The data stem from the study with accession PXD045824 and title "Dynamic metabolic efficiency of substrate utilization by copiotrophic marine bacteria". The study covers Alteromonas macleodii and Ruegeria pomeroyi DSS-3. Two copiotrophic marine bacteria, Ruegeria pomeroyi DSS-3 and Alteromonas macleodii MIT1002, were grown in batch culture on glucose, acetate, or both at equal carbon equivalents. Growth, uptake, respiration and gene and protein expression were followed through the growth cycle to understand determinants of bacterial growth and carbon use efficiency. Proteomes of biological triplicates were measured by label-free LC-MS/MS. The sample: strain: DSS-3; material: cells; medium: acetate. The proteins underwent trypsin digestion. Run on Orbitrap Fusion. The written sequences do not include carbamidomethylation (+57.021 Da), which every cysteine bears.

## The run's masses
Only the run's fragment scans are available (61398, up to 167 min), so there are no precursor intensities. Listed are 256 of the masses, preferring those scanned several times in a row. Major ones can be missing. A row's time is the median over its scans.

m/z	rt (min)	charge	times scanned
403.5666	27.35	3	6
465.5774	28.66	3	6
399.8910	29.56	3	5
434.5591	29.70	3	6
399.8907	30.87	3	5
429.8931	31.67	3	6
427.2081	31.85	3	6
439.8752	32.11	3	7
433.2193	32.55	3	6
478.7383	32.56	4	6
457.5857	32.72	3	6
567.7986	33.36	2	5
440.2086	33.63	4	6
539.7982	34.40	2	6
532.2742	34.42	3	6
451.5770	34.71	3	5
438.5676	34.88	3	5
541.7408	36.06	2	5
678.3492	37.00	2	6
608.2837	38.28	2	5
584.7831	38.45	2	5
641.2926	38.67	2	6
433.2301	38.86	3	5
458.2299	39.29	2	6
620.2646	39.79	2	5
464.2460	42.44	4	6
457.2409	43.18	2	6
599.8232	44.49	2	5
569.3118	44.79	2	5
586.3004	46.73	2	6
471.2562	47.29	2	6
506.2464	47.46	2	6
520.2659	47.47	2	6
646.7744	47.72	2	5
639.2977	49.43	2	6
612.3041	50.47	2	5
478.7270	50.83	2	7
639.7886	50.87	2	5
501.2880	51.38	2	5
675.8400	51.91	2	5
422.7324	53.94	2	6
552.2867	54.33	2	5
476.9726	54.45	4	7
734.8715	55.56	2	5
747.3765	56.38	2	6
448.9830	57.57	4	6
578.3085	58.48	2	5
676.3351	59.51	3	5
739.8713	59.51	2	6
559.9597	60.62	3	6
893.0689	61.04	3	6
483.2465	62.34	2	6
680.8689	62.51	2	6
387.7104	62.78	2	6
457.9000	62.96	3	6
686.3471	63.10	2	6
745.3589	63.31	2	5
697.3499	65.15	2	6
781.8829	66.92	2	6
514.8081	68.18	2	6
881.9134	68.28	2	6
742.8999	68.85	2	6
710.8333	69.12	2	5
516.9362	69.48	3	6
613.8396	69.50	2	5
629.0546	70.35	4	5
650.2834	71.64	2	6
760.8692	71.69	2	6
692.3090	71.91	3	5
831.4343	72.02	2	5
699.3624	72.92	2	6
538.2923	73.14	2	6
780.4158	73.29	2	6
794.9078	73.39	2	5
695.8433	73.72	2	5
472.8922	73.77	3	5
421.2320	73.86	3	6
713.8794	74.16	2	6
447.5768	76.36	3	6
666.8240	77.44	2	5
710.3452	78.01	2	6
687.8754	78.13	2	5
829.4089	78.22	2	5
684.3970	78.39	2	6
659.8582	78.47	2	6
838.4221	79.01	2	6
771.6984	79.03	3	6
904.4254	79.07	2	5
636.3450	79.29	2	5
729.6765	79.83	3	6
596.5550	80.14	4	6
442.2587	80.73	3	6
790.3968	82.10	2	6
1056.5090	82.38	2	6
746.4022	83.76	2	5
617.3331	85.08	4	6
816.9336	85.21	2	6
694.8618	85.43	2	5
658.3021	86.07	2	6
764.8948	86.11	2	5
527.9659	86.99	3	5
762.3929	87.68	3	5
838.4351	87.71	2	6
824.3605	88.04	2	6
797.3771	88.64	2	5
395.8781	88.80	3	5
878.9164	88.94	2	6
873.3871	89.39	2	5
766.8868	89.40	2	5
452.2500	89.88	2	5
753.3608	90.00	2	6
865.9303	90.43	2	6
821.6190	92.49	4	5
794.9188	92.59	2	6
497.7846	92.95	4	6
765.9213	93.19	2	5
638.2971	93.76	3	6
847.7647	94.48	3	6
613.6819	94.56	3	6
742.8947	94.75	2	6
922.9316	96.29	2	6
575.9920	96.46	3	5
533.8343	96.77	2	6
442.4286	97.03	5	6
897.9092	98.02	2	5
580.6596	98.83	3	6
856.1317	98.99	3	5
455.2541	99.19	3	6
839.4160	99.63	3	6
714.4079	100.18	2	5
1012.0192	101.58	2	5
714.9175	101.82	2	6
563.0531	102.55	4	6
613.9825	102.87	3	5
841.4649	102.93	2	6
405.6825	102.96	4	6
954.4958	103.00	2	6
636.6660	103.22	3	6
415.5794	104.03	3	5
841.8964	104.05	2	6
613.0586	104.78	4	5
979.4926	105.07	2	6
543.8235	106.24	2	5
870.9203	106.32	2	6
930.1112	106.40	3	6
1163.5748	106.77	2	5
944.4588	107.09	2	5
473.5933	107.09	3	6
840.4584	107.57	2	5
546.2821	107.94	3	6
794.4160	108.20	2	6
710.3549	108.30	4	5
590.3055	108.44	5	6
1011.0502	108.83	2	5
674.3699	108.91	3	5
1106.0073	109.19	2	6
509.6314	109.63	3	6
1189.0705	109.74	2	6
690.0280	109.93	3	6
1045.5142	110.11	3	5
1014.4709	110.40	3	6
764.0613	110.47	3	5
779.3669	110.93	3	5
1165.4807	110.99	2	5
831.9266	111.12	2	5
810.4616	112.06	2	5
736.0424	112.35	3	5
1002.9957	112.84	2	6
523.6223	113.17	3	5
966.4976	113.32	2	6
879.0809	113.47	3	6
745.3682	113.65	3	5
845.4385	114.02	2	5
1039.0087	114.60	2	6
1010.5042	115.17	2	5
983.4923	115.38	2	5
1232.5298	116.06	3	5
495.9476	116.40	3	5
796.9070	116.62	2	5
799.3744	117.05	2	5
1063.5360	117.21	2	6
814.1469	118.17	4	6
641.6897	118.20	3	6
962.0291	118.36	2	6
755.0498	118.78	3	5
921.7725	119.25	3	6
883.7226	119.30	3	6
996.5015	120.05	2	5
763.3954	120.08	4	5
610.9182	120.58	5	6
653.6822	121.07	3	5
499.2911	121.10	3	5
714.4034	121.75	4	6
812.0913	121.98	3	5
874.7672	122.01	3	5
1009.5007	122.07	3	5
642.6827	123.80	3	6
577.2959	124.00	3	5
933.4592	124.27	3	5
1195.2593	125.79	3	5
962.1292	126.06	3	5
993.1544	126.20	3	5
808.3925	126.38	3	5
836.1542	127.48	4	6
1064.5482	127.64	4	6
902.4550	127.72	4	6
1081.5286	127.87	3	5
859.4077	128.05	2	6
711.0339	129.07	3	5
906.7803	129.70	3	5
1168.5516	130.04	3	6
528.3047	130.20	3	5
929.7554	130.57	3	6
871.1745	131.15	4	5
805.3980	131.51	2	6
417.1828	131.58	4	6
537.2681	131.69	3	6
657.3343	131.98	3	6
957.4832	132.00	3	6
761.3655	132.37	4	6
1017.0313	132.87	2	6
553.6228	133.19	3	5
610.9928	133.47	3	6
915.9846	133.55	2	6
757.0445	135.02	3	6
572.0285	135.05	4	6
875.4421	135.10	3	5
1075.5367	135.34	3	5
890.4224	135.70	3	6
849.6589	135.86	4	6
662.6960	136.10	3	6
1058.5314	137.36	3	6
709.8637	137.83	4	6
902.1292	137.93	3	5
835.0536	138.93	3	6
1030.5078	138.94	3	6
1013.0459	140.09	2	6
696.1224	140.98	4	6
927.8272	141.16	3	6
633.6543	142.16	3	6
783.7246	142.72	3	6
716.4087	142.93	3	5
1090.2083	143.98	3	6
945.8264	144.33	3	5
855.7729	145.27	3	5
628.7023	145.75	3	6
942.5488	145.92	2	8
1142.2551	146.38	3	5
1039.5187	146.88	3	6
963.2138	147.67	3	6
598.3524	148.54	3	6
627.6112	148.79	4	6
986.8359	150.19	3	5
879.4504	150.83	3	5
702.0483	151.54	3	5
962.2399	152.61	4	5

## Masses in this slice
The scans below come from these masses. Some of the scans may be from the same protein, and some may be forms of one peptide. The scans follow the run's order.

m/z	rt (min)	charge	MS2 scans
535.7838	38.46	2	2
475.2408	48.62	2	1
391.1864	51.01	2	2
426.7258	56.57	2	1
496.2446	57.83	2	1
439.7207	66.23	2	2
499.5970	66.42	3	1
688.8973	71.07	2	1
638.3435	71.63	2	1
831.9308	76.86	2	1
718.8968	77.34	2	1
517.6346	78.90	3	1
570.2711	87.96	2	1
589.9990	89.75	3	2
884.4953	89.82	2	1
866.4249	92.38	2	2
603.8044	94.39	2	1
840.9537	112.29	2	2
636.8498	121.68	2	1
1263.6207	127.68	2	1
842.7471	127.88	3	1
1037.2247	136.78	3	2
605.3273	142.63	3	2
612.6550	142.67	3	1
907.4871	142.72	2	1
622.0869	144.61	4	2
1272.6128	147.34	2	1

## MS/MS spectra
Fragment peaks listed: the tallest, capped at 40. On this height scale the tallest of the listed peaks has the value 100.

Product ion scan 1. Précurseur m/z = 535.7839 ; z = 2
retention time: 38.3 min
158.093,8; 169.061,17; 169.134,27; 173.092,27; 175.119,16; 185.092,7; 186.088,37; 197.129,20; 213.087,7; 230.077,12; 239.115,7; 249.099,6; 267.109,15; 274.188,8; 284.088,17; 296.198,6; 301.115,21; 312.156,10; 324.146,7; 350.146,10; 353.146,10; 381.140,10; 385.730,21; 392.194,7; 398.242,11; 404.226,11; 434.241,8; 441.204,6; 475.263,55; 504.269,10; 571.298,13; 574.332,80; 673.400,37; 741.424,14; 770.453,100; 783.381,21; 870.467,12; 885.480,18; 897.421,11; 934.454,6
Suggested sequence: ANDPVVAQTR
Conf.: 0.99
From: PAN domain protein (SPO0133, Q5LWT4)
Annotated peaks: 158.09 a2, 169.06 b2-NH3, 169.13 internal PV-CO, 175.12 y1, 185.09 internal DP-CO, 186.09 b2, 197.13 internal PV, 213.09 internal DP, 230.08 internal ND, 284.09 b3-NH3, 296.20 internal PVV, 301.12 b3, 312.16 internal DPV, 381.14 b4-NH3, 385.73 y7(2+), 398.24 internal VVAQ, 404.23 y3, 434.24 y8-H2O(2+), 475.26 y4, 574.33 y5, 673.40 y6, 770.45 y7, 885.48 y8

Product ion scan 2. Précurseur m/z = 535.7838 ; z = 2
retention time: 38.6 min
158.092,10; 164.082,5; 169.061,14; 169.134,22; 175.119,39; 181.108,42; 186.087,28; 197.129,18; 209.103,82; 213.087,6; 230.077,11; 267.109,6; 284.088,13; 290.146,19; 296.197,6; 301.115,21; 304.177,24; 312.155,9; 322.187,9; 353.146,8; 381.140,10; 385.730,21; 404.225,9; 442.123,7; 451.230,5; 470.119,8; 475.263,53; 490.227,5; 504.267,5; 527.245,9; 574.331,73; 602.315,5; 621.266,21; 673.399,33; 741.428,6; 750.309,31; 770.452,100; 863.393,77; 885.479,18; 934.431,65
The same precursor as scan 1 and at about the same time. The peaks in common include scan 1's y1, y3, y4, y5, y6, y7, y7(2+) and y8.
Suggested sequence: ANDPVVAQTR
Conf.: 0.99
From: PAN domain protein (SPO0133, Q5LWT4)
Annotated peaks: 158.09 a2, 169.06 b2-NH3, 169.13 internal PV-CO, 175.12 y1, 186.09 b2, 197.13 internal PV, 213.09 internal DP, 230.08 internal ND, 284.09 b3-NH3, 296.20 internal PVV, 301.12 b3, 312.16 internal DPV, 381.14 b4-NH3, 385.73 y7(2+), 404.23 y3, 475.26 y4, 574.33 y5, 673.40 y6, 770.45 y7, 885.48 y8
Further peaks fit a co-eluting peptide: HAIEMAEDR [z=2] - 209.10 b2, 290.15 y2, 322.19 b3, 451.23 b4, 490.23 y4, 621.27 y5, 750.31 y6, 863.39 y7, 934.43 y8

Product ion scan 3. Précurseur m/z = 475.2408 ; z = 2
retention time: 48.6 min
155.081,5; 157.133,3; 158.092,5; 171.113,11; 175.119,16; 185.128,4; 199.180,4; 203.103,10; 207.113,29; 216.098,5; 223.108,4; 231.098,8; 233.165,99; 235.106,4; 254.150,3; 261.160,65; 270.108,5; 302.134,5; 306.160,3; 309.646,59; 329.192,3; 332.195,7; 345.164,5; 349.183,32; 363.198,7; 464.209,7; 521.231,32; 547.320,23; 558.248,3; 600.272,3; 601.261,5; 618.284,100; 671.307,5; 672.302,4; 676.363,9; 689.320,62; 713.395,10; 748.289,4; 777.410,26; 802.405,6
Suggested sequence: FLAPGDSSR
Conf.: 0.99
From: PAN domain protein (SPO0133, Q5LWT4)
Annotated peaks: 155.08 internal PG, 157.13 internal LA-CO, 158.09 y1-NH3, 175.12 y1, 185.13 internal LA, 233.17 a2, 261.16 b2, 270.11 internal PGD, 309.65 y6(2+), 332.20 b3, 345.16 y7(2+), 349.18 y3, 464.21 y4, 521.23 y5, 600.27 y6-H2O, 601.26 y6-NH3, 618.28 y6, 671.31 y7-H2O, 689.32 y7, 802.41 y8
Further peaks fit a co-eluting peptide: AVTEALTSR [z=2] - 171.11 b2, 363.20 y3, 547.32 y5, 676.36 y6, 777.41 y7

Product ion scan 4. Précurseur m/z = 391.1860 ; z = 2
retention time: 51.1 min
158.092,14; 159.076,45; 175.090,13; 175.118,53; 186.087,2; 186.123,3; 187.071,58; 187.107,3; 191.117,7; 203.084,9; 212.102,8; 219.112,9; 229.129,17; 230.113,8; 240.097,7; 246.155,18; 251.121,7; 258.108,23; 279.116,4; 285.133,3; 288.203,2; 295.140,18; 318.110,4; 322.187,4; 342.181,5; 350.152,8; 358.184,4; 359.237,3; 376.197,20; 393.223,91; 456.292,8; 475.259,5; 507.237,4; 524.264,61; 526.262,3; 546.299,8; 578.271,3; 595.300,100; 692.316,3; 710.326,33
Suggested sequence: ADAMFAR
Conf.: 0.99
From: PAN domain protein (SPO0133, Q5LWT4)
Annotated peaks: 158.09 y1-NH3, 159.08 a2, 175.09 internal AM-CO, 175.12 y1, 187.07 b2, 191.12 internal FA-CO, 203.08 internal AM, 219.11 internal FA, 229.13 y2-NH3, 230.11 a3, 240.10 b3-H2O, 246.16 y2, 251.12 internal MF-CO, 258.11 b3, 279.12 internal MF, 318.11 internal DAM, 350.15 internal AMF, 376.20 y3-NH3, 393.22 y3, 507.24 y4-NH3, 524.26 y4, 578.27 y5-NH3, 595.30 y5, 692.32 y6-H2O, 710.33 y6

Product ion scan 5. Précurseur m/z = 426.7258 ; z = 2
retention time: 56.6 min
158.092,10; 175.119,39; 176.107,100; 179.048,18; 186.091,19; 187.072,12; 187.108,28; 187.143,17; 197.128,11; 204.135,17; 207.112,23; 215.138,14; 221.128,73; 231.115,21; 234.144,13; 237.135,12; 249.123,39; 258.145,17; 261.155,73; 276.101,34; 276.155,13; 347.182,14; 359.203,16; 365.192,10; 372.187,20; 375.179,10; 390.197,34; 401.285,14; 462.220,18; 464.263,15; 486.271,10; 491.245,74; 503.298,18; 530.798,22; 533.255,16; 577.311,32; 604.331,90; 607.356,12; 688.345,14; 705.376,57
Suggested sequence: FTLTEGGK
Conf.: 0.99
From: PAN domain protein (SPO0133, Q5LWT4)
Annotated peaks: 187.07 internal EG, 187.11 y2-NH3, 187.14 internal TL-CO, 197.13 internal TL-H2O, 204.14 y2, 215.14 internal TL, 221.13 a2, 231.12 b2-H2O, 249.12 b2, 261.16 y3, 372.19 y4-H2O, 390.20 y4, 491.25 y5, 604.33 y6, 688.35 y7-NH3, 705.38 y7

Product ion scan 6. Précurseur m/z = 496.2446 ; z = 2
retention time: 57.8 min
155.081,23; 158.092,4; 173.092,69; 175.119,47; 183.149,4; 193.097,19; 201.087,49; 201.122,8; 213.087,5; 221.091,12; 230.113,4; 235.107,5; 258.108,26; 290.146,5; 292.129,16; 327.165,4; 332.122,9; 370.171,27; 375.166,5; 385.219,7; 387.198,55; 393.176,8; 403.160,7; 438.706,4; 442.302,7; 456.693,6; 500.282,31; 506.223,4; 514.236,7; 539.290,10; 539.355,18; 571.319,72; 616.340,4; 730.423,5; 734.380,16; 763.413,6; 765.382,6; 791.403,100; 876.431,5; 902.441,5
Suggested sequence: AEGYALPDR
Conf.: 0.99
From: PAN domain protein (SPO0133, Q5LWT4)
Annotated peaks: 158.09 y1-NH3, 173.09 a2, 175.12 y1, 193.10 internal GY-CO, 201.09 b2, 213.09 internal PD, 221.09 internal GY, 230.11 a3, 235.11 internal YA, 258.11 b3, 290.15 y2, 292.13 internal GYA, 370.17 y3-NH3, 387.20 y3, 403.16 b4-H2O, 500.28 y4, 571.32 y5, 734.38 y6, 791.40 y7, 902.44 y8-H2O
Further peaks fit a co-eluting peptide: DLRPGPEGQPPVVK [z=3] - 385.22 b3, 442.30 y4, 539.29 b5, 539.36 y5

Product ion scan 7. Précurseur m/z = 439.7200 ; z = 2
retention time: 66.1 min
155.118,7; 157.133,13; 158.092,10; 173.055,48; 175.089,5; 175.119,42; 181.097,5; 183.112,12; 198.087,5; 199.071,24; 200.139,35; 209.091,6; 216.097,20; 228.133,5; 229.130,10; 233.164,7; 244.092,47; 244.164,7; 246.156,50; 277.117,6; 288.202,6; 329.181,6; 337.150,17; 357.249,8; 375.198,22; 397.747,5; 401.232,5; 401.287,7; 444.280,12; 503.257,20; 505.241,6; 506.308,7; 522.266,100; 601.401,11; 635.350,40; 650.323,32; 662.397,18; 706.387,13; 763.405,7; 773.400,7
Suggested sequence: DAFAIGER
Conf.: 0.55
Close rivals: LDFQNNK, 0.10
Different peptides fit this precursor.
From: PAN domain protein (SPO0133, Q5LWT4), if the peptide is right
Annotated peaks under the best match: 158.09 y1-NH3, 175.12 y1, 763.41 y7

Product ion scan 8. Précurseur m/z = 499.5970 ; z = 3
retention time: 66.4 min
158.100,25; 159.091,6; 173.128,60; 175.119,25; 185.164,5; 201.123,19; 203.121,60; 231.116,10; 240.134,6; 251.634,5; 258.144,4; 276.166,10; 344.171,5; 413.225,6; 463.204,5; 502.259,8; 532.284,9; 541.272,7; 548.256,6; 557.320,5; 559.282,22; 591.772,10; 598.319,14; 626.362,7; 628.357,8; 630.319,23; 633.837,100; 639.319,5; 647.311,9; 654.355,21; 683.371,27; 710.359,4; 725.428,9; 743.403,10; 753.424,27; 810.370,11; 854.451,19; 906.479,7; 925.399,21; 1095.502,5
Suggested sequence: MVAGQRPEAPVWR
Conf.: 0.99
From: PAN domain protein (SPO0133, Q5LWT4)
Annotated peaks: 159.09 immonium W, 175.12 y1, 203.12 a2, 231.12 b2, 344.17 y2-NH3, 413.23 internal AGQR, 557.32 y4, 598.32 y10(2+), 628.36 y5, 633.84 y11(2+), 683.37 y12(2+), 854.45 y7
Further peaks fit a co-eluting peptide: TVLSGIDYDNKDR [z=3] - 201.12 b2, 532.28 y4, 647.31 y5, 810.37 y6, 925.40 y7, 1095.50 y9

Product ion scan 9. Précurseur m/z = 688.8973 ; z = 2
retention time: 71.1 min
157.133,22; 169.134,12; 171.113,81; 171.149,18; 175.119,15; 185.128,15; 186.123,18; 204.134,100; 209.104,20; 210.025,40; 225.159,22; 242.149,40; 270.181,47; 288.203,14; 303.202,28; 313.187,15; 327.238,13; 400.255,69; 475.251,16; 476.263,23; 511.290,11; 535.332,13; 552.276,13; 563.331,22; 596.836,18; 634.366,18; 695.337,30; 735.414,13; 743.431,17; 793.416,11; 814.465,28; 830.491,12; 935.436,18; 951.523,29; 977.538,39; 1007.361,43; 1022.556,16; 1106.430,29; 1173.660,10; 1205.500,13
Suggested sequence: ALGLAHATIEPVGK
Conf.: 0.99
From: PAN domain protein (SPO0133, Q5LWT4)
Annotated peaks: 157.13 a2, 171.11 internal LG, 185.13 b2, 186.12 y2-H2O, 204.13 y2, 209.10 internal AH, 242.15 b3, 303.20 y3, 400.26 y4, 476.26 y9(2+), 511.29 y5-H2O, 535.33 a6, 563.33 b6, 596.84 y12(2+), 634.37 b7, 735.41 b8, 743.43 y7, 814.47 y8, 830.49 b9-H2O, 951.52 y9, 977.54 b10, 1022.56 y10, 1173.66 b12

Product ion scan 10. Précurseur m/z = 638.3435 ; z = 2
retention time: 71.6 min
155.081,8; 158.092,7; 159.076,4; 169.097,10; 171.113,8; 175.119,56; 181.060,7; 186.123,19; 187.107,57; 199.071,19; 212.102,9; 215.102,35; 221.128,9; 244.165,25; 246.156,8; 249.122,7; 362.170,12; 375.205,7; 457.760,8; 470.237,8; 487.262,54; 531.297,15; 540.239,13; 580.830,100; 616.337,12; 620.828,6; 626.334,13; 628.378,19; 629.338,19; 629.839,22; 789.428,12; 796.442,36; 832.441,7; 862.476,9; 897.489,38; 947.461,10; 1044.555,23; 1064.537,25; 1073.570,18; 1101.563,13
Suggested sequence: DVFTGLRPGSAR
Conf.: 0.99
From: PAN domain protein (SPO0133, Q5LWT4)
Annotated peaks: 155.08 internal PG, 158.09 y1-NH3, 159.08 internal TG, 171.11 internal GL, 175.12 y1, 187.11 a2, 215.10 b2, 221.13 internal FT-CO, 246.16 y2, 249.12 internal FT, 362.17 b3, 457.76 y9(2+), 470.24 y5-NH3, 487.26 y5, 531.30 y10(2+), 580.83 y11(2+), 626.33 y6-NH3, 629.34 p-H2O(2+), 629.84 p-H2O(2+)+i, 789.43 b7, 796.44 y8-NH3, 897.49 y9-NH3, 1044.56 y10-NH3, 1073.57 a11, 1101.56 b11

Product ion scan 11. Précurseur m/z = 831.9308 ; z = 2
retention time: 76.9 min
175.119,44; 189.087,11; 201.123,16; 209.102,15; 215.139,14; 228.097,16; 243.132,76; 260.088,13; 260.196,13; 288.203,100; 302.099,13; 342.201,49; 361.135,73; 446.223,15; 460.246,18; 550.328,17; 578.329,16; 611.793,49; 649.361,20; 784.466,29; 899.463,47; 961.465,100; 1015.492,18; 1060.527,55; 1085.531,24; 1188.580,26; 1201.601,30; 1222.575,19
Suggested sequence: LEVVHADGPPGEMALK
Conf.: 0.99
From: PAN domain protein (SPO0133, Q5LWT4)
Annotated peaks: 215.14 a2, 243.13 b2, 260.20 y2, 342.20 b3, 578.33 b5, 611.79 y12(2+), 649.36 b6, 899.46 y9, 1085.53 y11, 1201.60 b12, 1222.58 y12

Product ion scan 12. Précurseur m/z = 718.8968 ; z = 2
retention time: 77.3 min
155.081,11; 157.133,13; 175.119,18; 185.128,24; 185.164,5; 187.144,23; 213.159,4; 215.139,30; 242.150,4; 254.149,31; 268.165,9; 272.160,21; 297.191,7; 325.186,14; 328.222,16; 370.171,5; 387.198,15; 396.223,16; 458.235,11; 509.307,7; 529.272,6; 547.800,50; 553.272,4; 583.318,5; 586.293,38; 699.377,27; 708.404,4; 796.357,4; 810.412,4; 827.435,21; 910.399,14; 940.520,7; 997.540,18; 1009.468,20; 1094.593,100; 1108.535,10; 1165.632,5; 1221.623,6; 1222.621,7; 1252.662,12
Suggested sequence: LASAPGLQLGAAPDR
Conf.: 0.99
From: PAN domain protein (SPO0133, Q5LWT4)
Annotated peaks: 155.08 internal PG, 157.13 a2, 175.12 y1, 185.13 b2, 242.15 internal LQ, 254.15 b3-H2O, 268.17 internal PGL, 272.16 b3, 325.19 b4-H2O, 370.17 y3-NH3, 387.20 y3, 396.22 internal PGLQ, 458.24 y4, 509.31 internal PGLQL, 529.27 y5, 547.80 y11(2+), 583.32 y12(2+), 586.29 y6, 699.38 y7, 810.41 y8-NH3, 827.44 y8, 940.52 y9, 997.54 y10, 1094.59 y11, 1165.63 y12, 1252.66 y13
Further peaks fit a co-eluting peptide: TLLVVNNEYTNR [z=2] - 215.14 b2, 328.22 b3, 553.27 y4, 796.36 y6, 910.40 y7, 1009.47 y8, 1108.54 y9, 1221.62 y10

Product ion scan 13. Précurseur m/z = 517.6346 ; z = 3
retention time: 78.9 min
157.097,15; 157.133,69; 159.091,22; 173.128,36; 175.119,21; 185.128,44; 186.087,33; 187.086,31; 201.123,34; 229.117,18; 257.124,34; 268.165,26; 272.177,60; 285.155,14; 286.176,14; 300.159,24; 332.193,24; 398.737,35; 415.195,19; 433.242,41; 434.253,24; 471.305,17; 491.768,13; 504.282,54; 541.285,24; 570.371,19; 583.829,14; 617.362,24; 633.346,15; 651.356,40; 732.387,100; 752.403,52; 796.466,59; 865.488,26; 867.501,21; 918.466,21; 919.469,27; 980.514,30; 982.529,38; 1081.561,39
Suggested sequence: ALTVAIDAPEVAKPR
Conf.: 0.99
From: PAN domain protein (SPO0133, Q5LWT4)
Annotated peaks: 157.13 a2, 175.12 y1, 185.13 b2, 268.17 b3-H2O, 286.18 b3, 398.74 y7(2+), 434.25 y8(2+), 471.31 y4, 491.77 y9(2+), 570.37 y5, 583.83 y11(2+), 796.47 y7, 867.50 y8, 982.53 y9
Further peaks fit a co-eluting peptide: VGQALTDLTFSNKR [z=3] - 157.10 b2, 285.16 b3, 651.36 y5, 752.40 y6, 865.49 y7, 980.51 y8, 1081.56 y9

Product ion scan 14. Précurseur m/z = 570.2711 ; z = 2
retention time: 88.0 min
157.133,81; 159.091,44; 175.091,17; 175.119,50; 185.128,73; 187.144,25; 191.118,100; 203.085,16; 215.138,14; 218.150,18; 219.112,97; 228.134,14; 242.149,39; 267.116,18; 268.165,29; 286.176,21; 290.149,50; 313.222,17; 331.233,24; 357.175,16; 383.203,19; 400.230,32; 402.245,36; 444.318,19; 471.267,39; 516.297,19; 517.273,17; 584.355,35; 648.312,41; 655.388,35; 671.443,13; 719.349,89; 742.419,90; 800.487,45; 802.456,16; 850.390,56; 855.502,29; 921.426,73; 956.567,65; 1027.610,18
Suggested sequence: AFAMAMDNLR
Conf.: 0.99
From: PAN domain protein (SPO0133, Q5LWT4)
Annotated peaks: 175.12 y1, 191.12 a2, 219.11 b2, 290.15 b3, 402.25 y3, 517.27 y4, 648.31 y5, 719.35 y6, 850.39 y7, 921.43 y8
Further peaks fit a co-eluting peptide: LAGVEQVILAK [z=2] - 185.13 b2, 218.15 y2, 242.15 b3, 331.23 y3, 444.32 y4, 671.44 y6, 800.49 y7, 1027.61 y10

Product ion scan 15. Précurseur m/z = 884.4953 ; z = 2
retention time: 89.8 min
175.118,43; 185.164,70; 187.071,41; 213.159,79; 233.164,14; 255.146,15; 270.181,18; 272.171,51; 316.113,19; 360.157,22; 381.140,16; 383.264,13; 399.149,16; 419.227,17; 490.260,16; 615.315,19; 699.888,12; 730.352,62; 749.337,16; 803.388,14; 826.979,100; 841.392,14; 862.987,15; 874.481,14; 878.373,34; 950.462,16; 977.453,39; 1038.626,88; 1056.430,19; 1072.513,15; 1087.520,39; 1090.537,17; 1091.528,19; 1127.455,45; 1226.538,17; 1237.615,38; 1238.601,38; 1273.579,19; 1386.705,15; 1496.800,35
Suggested sequence: DMIVRDPVVVTATVPR
Conf.: 0.90
From: PAN domain protein (SPO0133, Q5LWT4)
Annotated peaks: 175.12 y1, 255.15 y2-NH3, 272.17 y2, 360.16 b3, 730.35 b6, 826.98 y15(2+), 1038.63 y10, 1496.80 b14
Further peaks fit a co-eluting peptide: EGTELFIVEGDSAGGSAK [z=2] - 187.07 b2, 490.26 y6, 749.34 y9, 977.45 y11, 1090.54 y12

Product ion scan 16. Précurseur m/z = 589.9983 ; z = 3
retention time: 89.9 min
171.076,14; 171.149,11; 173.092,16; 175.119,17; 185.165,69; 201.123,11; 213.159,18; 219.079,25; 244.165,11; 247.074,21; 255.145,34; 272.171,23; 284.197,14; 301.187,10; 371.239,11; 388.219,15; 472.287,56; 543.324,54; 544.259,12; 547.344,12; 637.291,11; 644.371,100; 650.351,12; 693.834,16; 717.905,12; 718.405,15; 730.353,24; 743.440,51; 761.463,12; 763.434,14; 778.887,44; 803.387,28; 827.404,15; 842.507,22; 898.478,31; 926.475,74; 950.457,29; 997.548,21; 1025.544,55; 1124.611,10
The same neutral mass as scan 15, in a different charge state and at about the same time. Shared peaks include that scan's b6, y1 and y2.
Suggested sequence: DMIVRDPVVVTATVPR
Conf.: 0.99
From: PAN domain protein (SPO0133, Q5LWT4)
Annotated peaks: 173.09 internal TA, 175.12 y1, 185.17 internal IV-CO, 201.12 internal VT, 213.16 internal IV, 219.08 a2, 247.07 b2, 255.15 y2-NH3, 272.17 y2, 371.24 y3, 472.29 y4, 543.32 y5, 644.37 y6, 730.35 b6, 743.44 y7, 761.46 y14(2+), 827.40 b7, 842.51 y8, 898.48 a8, 926.48 b8, 997.55 a9, 1025.54 b9, 1124.61 b10

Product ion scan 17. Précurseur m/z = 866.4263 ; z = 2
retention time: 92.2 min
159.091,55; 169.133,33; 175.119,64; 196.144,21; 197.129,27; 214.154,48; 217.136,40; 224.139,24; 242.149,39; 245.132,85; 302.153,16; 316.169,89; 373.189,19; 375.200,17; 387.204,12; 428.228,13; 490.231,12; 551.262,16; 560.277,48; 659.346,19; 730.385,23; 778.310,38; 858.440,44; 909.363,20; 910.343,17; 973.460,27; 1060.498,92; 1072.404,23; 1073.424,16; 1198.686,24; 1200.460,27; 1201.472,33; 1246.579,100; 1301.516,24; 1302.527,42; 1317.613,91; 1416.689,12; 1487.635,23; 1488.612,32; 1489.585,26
Suggested sequence: LMAVAWSDQAVGQAER
Conf.: 0.99
From: PAN domain protein (SPO0133, Q5LWT4)
Annotated peaks: 159.09 immonium W, 175.12 y1, 217.14 a2, 242.15 internal AVA, 245.13 b2, 302.15 internal MAV, 316.17 b3, 373.19 internal MAVA, 375.20 y3, 428.23 internal AVAW, 560.28 y5, 659.35 y6, 730.39 y7, 858.44 y8, 973.46 y9, 1060.50 y10, 1246.58 y11, 1317.61 y12, 1416.69 y13

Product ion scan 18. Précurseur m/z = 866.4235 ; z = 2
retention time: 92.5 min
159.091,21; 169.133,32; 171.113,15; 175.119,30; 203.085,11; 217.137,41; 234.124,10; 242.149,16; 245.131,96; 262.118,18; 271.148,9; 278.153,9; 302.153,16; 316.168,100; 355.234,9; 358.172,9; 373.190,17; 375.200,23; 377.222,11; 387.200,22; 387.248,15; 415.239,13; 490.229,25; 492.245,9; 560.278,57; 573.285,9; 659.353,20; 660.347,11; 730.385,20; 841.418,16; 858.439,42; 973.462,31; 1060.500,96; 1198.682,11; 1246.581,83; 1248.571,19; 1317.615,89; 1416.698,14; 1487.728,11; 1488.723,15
Same precursor as scan 17 and at about the same time. Shared peaks include that scan's y6, y7, y8, y9, y10, y11, y12 and y13.
Suggested sequence: LMAVAWSDQAVGQAER
Conf.: 0.99
From: PAN domain protein (SPO0133, Q5LWT4)
Annotated peaks: 159.09 immonium W, 171.11 internal AV, 175.12 y1, 203.09 internal MA, 217.14 a2, 242.15 internal AVA, 245.13 b2, 302.15 internal MAV, 316.17 b3, 358.17 y3-NH3, 373.19 internal MAVA, 375.20 y3, 415.24 b4, 560.28 y5, 659.35 y6, 730.39 y7, 841.42 y8-NH3, 858.44 y8, 973.46 y9, 1060.50 y10, 1246.58 y11, 1317.62 y12, 1416.70 y13, 1487.73 y14, 1488.72 y14+i

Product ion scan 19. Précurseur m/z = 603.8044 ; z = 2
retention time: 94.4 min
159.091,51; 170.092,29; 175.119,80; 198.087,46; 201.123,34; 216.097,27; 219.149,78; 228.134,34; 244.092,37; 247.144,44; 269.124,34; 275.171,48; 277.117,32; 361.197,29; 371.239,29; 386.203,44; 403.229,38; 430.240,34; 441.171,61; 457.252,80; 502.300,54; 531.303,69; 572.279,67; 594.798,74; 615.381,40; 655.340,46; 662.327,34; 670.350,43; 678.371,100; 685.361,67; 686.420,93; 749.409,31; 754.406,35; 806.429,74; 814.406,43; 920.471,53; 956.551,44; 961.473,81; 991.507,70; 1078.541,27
Suggested sequence: QSANGAFGLWR
Conf.: 0.99
From: PAN domain protein (SPO0133, Q5LWT4)
Annotated peaks: 159.09 immonium W, 175.12 y1, 198.09 b2-H2O, 216.10 b2, 269.12 b3-H2O, 361.20 y2, 441.17 b5-NH3, 457.25 y3-NH3, 531.30 y4, 594.80 p-H2O(2+), 678.37 y5, 749.41 y6, 806.43 y7, 920.47 y8, 991.51 y9, 1078.54 y10
Further peaks fit a co-eluting peptide: AAVQEGVVVGGGVALVQAGK [z=3] - 275.17 y3, 403.23 y4, 502.30 y5, 615.38 y6, 655.34 b7, 686.42 y7, 754.41 b8, 956.55 y11

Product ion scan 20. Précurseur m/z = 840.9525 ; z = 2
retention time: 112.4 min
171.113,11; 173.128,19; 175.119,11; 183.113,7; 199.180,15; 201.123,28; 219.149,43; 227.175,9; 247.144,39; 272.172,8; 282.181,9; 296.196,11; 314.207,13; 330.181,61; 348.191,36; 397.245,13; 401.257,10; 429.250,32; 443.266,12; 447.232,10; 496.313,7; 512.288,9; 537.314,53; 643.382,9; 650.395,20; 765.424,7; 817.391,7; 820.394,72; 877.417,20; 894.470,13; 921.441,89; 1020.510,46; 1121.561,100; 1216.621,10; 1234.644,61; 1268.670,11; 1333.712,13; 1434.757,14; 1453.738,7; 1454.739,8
Suggested sequence: FVTVLTVTPFEASGGR
Conf.: 0.99
From: PAN domain protein (SPO0133, Q5LWT4)
Annotated peaks: 173.13 internal VT-CO, 175.12 y1, 183.11 internal VT-H2O, 201.12 internal VT, 219.15 a2, 247.14 b2, 296.20 internal TVL-H2O, 314.21 internal TVL, 330.18 b3-H2O, 348.19 b3, 429.25 b4-H2O, 447.23 y5, 643.38 b6-H2O, 820.39 y8, 921.44 y9, 1020.51 y10, 1121.56 y11, 1216.62 y12-H2O, 1234.64 y12, 1333.71 y13, 1434.76 y14
Further peaks fit a co-eluting peptide: ILGQFNLEDIPPAPR [z=2] - 227.18 b2, 272.17 y2, 537.31 y5, 650.40 y6, 765.42 y7, 894.47 y8, 1268.67 y11, 1453.74 y13

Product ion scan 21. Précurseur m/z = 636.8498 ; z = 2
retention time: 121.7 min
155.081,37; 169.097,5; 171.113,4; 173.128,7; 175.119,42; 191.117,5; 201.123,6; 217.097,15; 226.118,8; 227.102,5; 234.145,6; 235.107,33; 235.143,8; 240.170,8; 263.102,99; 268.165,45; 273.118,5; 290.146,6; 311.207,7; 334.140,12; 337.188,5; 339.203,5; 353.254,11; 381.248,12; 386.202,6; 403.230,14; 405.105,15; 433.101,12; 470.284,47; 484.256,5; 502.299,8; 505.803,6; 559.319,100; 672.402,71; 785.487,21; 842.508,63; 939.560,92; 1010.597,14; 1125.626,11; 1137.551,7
Suggested sequence: FDAPGLLGVLDR
Conf.: 0.99
From: PAN domain protein (SPO0133, Q5LWT4)
Annotated peaks: 155.08 internal PG, 169.10 internal AP, 171.11 internal GL, 175.12 y1, 226.12 internal APG, 235.11 a2, 263.10 b2, 268.17 internal PGL, 273.12 y2-NH3, 290.15 y2, 334.14 b3, 339.20 internal APGL, 381.25 internal PGLL, 386.20 y3-NH3, 403.23 y3, 470.28 y9(2+), 502.30 y4, 505.80 y10(2+), 559.32 y5, 672.40 y6, 785.49 y7, 842.51 y8, 939.56 y9, 1010.60 y10, 1125.63 y11

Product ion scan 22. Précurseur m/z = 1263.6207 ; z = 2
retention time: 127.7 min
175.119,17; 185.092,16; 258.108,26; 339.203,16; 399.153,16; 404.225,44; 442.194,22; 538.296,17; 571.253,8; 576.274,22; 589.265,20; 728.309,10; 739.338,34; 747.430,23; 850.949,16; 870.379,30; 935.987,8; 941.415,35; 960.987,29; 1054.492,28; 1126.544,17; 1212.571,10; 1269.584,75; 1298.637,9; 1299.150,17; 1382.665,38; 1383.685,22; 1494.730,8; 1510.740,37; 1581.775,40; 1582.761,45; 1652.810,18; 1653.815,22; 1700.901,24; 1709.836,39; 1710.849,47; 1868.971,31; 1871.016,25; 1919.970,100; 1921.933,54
Suggested sequence: ADAFTTPLGAAQLGSALAMYGDQTR
Conf.: 0.99
From: PAN domain protein (SPO0133, Q5LWT4)
Annotated peaks: 175.12 y1, 258.11 b3, 339.20 internal PLGA, 404.23 y3, 538.30 internal PLGAAQ, 576.27 y5, 589.27 b6-H2O, 739.34 y6, 870.38 y7, 941.42 y8, 1054.49 y9, 1126.54 b12-H2O, 1212.57 y11, 1269.58 y12, 1382.67 y13, 1383.69 b15-H2O, 1510.74 y14, 1581.78 y15, 1652.81 y16, 1653.82 y16+i, 1709.84 y17, 1710.85 y17+i, 1919.97 y19

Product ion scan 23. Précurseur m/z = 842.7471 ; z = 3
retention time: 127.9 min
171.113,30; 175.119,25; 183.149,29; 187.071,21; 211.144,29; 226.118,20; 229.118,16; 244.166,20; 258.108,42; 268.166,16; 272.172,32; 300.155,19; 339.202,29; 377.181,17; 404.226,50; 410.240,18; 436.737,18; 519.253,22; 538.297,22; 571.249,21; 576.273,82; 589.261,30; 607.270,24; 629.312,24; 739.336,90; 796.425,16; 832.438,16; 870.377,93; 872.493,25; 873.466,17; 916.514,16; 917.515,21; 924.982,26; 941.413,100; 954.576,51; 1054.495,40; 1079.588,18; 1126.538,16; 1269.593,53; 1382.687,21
Same neutral mass as scan 22, in a different charge state and at about the same time. The peaks in common include that scan's y3, y5, y6, y7, y8, y9, y12 and y13.
Suggested sequence: ADAFTTPLGAAQLGSALAMYGDQTR
Conf.: 0.99
From: PAN domain protein (SPO0133, Q5LWT4)
Annotated peaks: 171.11 internal LG, 175.12 y1, 183.15 internal PL-CO, 187.07 b2, 211.14 internal PL, 258.11 b3, 268.17 internal PLG, 300.16 internal TTP, 339.20 internal PLGA, 404.23 y3, 410.24 internal PLGAA, 519.25 y4, 538.30 internal PLGAAQ, 576.27 y5, 589.26 b6-H2O, 607.27 b6, 739.34 y6, 870.38 y7, 941.41 y8, 1054.50 y9, 1269.59 y12, 1382.69 y13

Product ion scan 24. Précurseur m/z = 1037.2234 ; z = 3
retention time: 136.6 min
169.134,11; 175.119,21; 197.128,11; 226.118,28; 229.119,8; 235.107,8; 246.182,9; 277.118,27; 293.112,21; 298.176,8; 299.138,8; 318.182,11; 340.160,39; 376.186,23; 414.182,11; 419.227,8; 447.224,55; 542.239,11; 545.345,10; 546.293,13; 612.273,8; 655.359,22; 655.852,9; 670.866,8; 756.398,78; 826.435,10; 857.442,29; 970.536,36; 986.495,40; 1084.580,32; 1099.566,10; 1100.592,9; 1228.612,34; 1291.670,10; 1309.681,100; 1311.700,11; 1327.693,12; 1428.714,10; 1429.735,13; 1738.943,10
Suggested sequence: AVFEVPVTATALGDPVLTVELETPGGQELR via the M+1 peak
Conf.: 0.90
From: PAN domain protein (SPO0133, Q5LWT4)
Annotated peaks: 169.13 internal VP-CO, 175.12 y1, 197.13 internal VP, 229.12 internal EV, 277.12 internal FE, 298.18 internal PVT, 318.18 b3, 340.16 internal PGGQ, 376.19 internal VFE, 419.23 a4, 447.22 b4, 546.29 b5, 756.40 y7, 857.44 y8, 986.50 y9, 1099.57 y10, 1228.61 y11, 1309.68 y12-H2O, 1327.69 y12, 1428.71 y13

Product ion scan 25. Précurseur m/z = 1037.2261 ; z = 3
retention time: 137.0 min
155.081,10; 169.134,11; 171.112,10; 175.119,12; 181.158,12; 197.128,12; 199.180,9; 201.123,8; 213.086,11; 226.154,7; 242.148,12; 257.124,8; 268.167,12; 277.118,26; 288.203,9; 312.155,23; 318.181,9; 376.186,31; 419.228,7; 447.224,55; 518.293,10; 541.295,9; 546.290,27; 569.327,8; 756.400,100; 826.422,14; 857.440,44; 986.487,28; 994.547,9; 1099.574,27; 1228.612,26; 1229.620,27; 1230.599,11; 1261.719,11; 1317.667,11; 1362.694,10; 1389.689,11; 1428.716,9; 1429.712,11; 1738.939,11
Suggested sequence: AVFEVPVTATALGDPVLTVELETPGGQELR via the M+1 peak
Conf.: 0.90
From: PAN domain protein (SPO0133, Q5LWT4)
Annotated peaks: 155.08 internal PG, 169.13 internal VP-CO, 171.11 b2, 175.12 y1, 197.13 internal VP, 201.12 internal VT, 213.09 internal DP, 242.15 internal ALG, 277.12 internal FE, 288.20 y2, 312.16 internal DPV, 318.18 b3, 376.19 internal VFE, 419.23 a4, 447.22 b4, 518.29 a5, 541.30 internal PVTATA, 546.29 b5, 756.40 y7, 857.44 y8, 986.49 y9, 1099.57 y10, 1228.61 y11, 1229.62 y11+i, 1428.72 y13, 1429.71 y13+i

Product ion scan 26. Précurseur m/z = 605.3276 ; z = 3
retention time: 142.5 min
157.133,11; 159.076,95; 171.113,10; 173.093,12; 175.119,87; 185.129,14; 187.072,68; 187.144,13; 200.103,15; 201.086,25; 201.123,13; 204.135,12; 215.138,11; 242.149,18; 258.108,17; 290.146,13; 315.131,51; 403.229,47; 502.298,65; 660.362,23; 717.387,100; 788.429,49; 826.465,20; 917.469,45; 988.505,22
Suggested sequence: DAAGLLTLAAEAGSAVIDR
Conf.: 0.99
From: PAN domain protein (SPO0133, Q5LWT4)
Annotated peaks: 157.13 internal LA-CO, 159.08 a2, 171.11 internal GL, 173.09 internal AE-CO, 175.12 y1, 185.13 internal LA, 187.07 b2, 187.14 internal LT-CO, 200.10 internal AAG, 201.09 internal AE, 215.14 internal LT, 242.15 internal AGL, 258.11 b3, 290.15 y2, 315.13 b4, 403.23 y3, 502.30 y4, 660.36 y6, 717.39 y7, 788.43 y8, 826.47 b9, 917.47 y9, 988.51 y10

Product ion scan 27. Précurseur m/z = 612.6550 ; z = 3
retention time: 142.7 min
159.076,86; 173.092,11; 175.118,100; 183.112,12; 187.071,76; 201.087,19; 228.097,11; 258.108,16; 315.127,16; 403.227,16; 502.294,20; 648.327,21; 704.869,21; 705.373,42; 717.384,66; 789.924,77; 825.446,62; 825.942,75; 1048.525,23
Compared with scan 26, the neutral mass is about 21.98 Da heavier. Shared peaks include that scan's b2, b3, b4, y1, y3, y4 and y7.
Suggested sequence: DAAGLLTLAAEAGSAVIDR and a sodium ion in place of a proton (+21.982 Da), position not fixed by the fragments
Conf.: 0.90
From: PAN domain protein (SPO0133, Q5LWT4)
Annotated peaks: 159.08 a2, 175.12 y1, 187.07 b2, 258.11 b3, 315.13 b4, 403.23 y3, 502.29 y4, 648.33 y13(2+), 704.87 y14(2+), 717.38 y7, 789.92 y16(2+), 825.45 y17(2+), 825.94 y17(2+)+i, 1048.53 b11

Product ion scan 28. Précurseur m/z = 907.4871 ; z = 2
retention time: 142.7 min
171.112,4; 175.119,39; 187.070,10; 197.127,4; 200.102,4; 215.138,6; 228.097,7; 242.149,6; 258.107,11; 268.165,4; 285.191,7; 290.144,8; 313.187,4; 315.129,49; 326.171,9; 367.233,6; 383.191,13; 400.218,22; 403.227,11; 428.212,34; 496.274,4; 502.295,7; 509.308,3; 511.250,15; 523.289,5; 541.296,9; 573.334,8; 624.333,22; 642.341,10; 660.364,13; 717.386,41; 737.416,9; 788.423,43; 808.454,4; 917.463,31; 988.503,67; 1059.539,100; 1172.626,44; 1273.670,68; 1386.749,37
The same neutral mass as scan 26, at another charge and at about the same time. The peaks in common include that scan's y2, y3, y4, y6, y7, y8, y9 and y10.
Suggested sequence: DAAGLLTLAAEAGSAVIDR
Conf.: 0.99
From: PAN domain protein (SPO0133, Q5LWT4)
Annotated peaks: 171.11 internal GL, 175.12 y1, 187.07 b2, 197.13 internal LT-H2O, 200.10 internal AAG, 215.14 internal LT, 242.15 internal AGL, 258.11 b3, 290.14 y2, 313.19 internal AAGL, 315.13 b4, 400.22 a5, 403.23 y3, 428.21 b5, 502.30 y4, 523.29 b6-H2O, 541.30 b6, 573.33 y5, 624.33 b7-H2O, 642.34 b7, 660.36 y6, 717.39 y7, 737.42 b8-H2O, 788.42 y8, 808.45 b9-H2O, 917.46 y9, 988.50 y10, 1059.54 y11, 1172.63 y12, 1273.67 y13, 1386.75 y14

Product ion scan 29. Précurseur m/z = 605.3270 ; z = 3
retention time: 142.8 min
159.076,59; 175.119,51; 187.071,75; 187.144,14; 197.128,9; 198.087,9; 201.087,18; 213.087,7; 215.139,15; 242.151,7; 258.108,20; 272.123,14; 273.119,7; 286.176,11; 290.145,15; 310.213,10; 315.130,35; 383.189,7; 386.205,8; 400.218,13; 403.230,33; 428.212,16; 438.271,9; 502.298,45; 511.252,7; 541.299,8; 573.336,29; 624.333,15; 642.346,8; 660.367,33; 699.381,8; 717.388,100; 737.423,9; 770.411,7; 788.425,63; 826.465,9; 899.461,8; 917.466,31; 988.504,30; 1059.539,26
Same neutral mass as scan 28, at another charge and at about the same time. Recurring here: that scan's y4, y5, y6, y7, y8, y9, y10 and y11.
Suggested sequence: DAAGLLTLAAEAGSAVIDR
Conf.: 0.99
From: PAN domain protein (SPO0133, Q5LWT4)
Annotated peaks: 159.08 a2, 175.12 y1, 187.07 b2, 187.14 internal LT-CO, 197.13 internal LT-H2O, 201.09 internal AE, 215.14 internal LT, 242.15 internal AGL, 258.11 b3, 272.12 internal AAE, 273.12 y2-NH3, 286.18 internal TLA, 290.15 y2, 315.13 b4, 386.21 y3-NH3, 400.22 a5, 403.23 y3, 428.21 b5, 502.30 y4, 541.30 b6, 573.34 y5, 624.33 b7-H2O, 642.35 b7, 660.37 y6, 699.38 y7-H2O, 717.39 y7, 737.42 b8-H2O, 770.41 y8-H2O, 788.43 y8, 826.47 b9, 899.46 y9-H2O, 917.47 y9, 988.50 y10, 1059.54 y11

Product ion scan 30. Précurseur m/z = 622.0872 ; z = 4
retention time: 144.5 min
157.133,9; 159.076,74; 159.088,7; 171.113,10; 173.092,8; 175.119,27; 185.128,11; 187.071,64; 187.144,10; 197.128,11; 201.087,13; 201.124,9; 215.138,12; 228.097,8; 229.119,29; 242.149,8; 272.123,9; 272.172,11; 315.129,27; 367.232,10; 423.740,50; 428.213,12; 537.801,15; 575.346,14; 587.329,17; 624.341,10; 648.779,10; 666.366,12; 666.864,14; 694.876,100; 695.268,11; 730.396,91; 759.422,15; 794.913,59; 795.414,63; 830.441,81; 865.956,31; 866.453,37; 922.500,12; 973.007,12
Against scan 26, this peptide measures about 671.36 Da heavier. Recurring here: that scan's b2, b4 and y1.
Suggested sequence: DAAGLLTLAAEAGSAVIDRDSLISR
Conf.: 0.99
From: PAN domain protein (SPO0133, Q5LWT4)
Annotated peaks: 157.13 internal LA-CO, 159.08 a2, 171.11 internal GL, 173.09 internal AE-CO, 175.12 y1, 185.13 internal LA, 187.07 b2, 187.14 internal LT-CO, 197.13 internal LT-H2O, 201.09 internal AE, 201.12 internal SL, 215.14 internal LT, 229.12 internal ID, 242.15 internal AGL, 272.12 internal AAE, 315.13 b4, 423.74 y7(2+), 428.21 b5, 537.80 y9(2+), 575.35 y5, 587.33 y10(2+), 624.34 b7-H2O, 666.37 y12(2+), 666.86 y12(2+)+i, 694.88 y13(2+), 730.40 y14(2+), 794.91 y15(2+), 795.41 y15(2+)+i, 830.44 y16(2+), 865.96 y17(2+), 866.45 y17(2+)+i, 922.50 y18(2+), 973.01 y19(2+)

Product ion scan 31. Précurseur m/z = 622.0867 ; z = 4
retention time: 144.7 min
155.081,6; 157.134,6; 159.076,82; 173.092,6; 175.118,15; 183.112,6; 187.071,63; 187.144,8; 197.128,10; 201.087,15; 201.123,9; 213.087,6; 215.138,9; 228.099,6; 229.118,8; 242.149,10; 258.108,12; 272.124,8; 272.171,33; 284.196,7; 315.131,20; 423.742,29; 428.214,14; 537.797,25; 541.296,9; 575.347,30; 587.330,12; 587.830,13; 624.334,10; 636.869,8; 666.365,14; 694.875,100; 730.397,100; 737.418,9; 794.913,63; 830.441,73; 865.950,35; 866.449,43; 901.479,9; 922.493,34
Same precursor as scan 30 and at about the same time. The peaks in common include that scan's y10(2+), y12(2+), y13(2+), y14(2+), y15(2+), y16(2+), y17(2+) and y18(2+).
Suggested sequence: DAAGLLTLAAEAGSAVIDRDSLISR
Conf.: 0.99
From: PAN domain protein (SPO0133, Q5LWT4)
Annotated peaks: 159.08 a2, 173.09 internal AE-CO, 175.12 y1, 183.11 internal SL-H2O, 187.07 b2, 187.14 internal LT-CO, 197.13 internal LT-H2O, 201.09 internal AE, 201.12 internal SL, 215.14 internal LT, 229.12 internal ID, 242.15 internal AGL, 258.11 b3, 272.12 internal AAE, 284.20 internal GLL, 315.13 b4, 423.74 y7(2+), 428.21 b5, 537.80 y9(2+), 541.30 b6, 575.35 y5, 587.33 y10(2+), 587.83 y10(2+)+i, 624.33 b7-H2O, 666.37 y12(2+), 694.88 y13(2+), 730.40 y14(2+), 737.42 b8-H2O, 794.91 y15(2+), 830.44 y16(2+), 865.95 y17(2+), 866.45 y17(2+)+i, 922.49 y18(2+)

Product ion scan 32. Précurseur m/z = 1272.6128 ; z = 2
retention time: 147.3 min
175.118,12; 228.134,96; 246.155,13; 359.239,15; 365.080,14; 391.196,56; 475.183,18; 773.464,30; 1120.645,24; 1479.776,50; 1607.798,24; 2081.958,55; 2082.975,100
Suggested sequence: LNYAPDFDEGGEDIAYALMVLAR via the M+1 peak
Conf.: 0.90
From: PAN domain protein (SPO0133, Q5LWT4)
Annotated peaks: 175.12 y1, 228.13 b2, 246.16 y2, 359.24 y3, 391.20 b3, 475.18 internal PDFD, 773.46 y7, 1120.65 y10, 1607.80 y15, 2081.96 y19, 2082.98 y19+i

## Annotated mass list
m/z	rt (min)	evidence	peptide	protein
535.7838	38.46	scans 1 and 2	ANDPVVAQTR	PAN domain protein (Q5LWT4)
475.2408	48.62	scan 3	FLAPGDSSR	PAN domain protein (Q5LWT4)
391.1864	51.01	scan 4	ADAMFAR	PAN domain protein (Q5LWT4)
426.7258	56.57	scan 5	FTLTEGGK	PAN domain protein (Q5LWT4)
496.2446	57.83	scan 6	AEGYALPDR	PAN domain protein (Q5LWT4)
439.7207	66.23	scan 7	DAFAIGER (uncertain)	PAN domain protein (Q5LWT4), if the peptide is right
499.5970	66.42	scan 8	MVAGQRPEAPVWR	PAN domain protein (Q5LWT4)
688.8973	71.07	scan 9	ALGLAHATIEPVGK	PAN domain protein (Q5LWT4)
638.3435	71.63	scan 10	DVFTGLRPGSAR	PAN domain protein (Q5LWT4)
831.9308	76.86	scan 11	LEVVHADGPPGEMALK	PAN domain protein (Q5LWT4)
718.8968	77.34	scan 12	LASAPGLQLGAAPDR	PAN domain protein (Q5LWT4)
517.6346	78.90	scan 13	ALTVAIDAPEVAKPR	PAN domain protein (Q5LWT4)
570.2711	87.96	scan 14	AFAMAMDNLR	PAN domain protein (Q5LWT4)
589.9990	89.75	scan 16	DMIVRDPVVVTATVPR	PAN domain protein (Q5LWT4)
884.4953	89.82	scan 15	DMIVRDPVVVTATVPR	PAN domain protein (Q5LWT4)
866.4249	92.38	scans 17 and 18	LMAVAWSDQAVGQAER	PAN domain protein (Q5LWT4)
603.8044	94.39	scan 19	QSANGAFGLWR	PAN domain protein (Q5LWT4)
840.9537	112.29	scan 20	FVTVLTVTPFEASGGR	PAN domain protein (Q5LWT4)
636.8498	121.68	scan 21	FDAPGLLGVLDR	PAN domain protein (Q5LWT4)
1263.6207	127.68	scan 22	ADAFTTPLGAAQLGSALAMYGDQTR	PAN domain protein (Q5LWT4)
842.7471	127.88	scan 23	ADAFTTPLGAAQLGSALAMYGDQTR	PAN domain protein (Q5LWT4)
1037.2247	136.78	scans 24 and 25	AVFEVPVTATALGDPVLTVELETPGGQELR via the M+1 peak	PAN domain protein (Q5LWT4)
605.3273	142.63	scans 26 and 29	DAAGLLTLAAEAGSAVIDR	PAN domain protein (Q5LWT4)
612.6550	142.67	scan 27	DAAGLLTLAAEAGSAVIDR with a sodium ion in place of a proton (+21.982 Da); the site is not settled	PAN domain protein (Q5LWT4)
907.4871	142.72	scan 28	DAAGLLTLAAEAGSAVIDR	PAN domain protein (Q5LWT4)
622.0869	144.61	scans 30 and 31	DAAGLLTLAAEAGSAVIDRDSLISR	PAN domain protein (Q5LWT4)
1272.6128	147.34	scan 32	LNYAPDFDEGGEDIAYALMVLAR via the M+1 peak	PAN domain protein (Q5LWT4)

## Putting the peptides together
- Scans 1, 2, 3, 4, 5, 6, 8, 9, 10, 11, 12, 13, 14, 15, 16, 17, 18, 19, 20, 21, 22, 23, 24, 25, 26, 27, 28, 29, 30, 31 and 32: 22 peptides of PAN domain protein (SPO0133, Q5LWT4). These scans cover residues 1034-1062, 1186-1226, 1229-1297, 1306-1315, 1330-1341, 1352-1363, 1412-1422, 1443-1461, 1464-1486, 1503-1534, 1538-1550, 1559-1583 and 1694-1709 of its 1808 residues. Scan 7 may belong here too.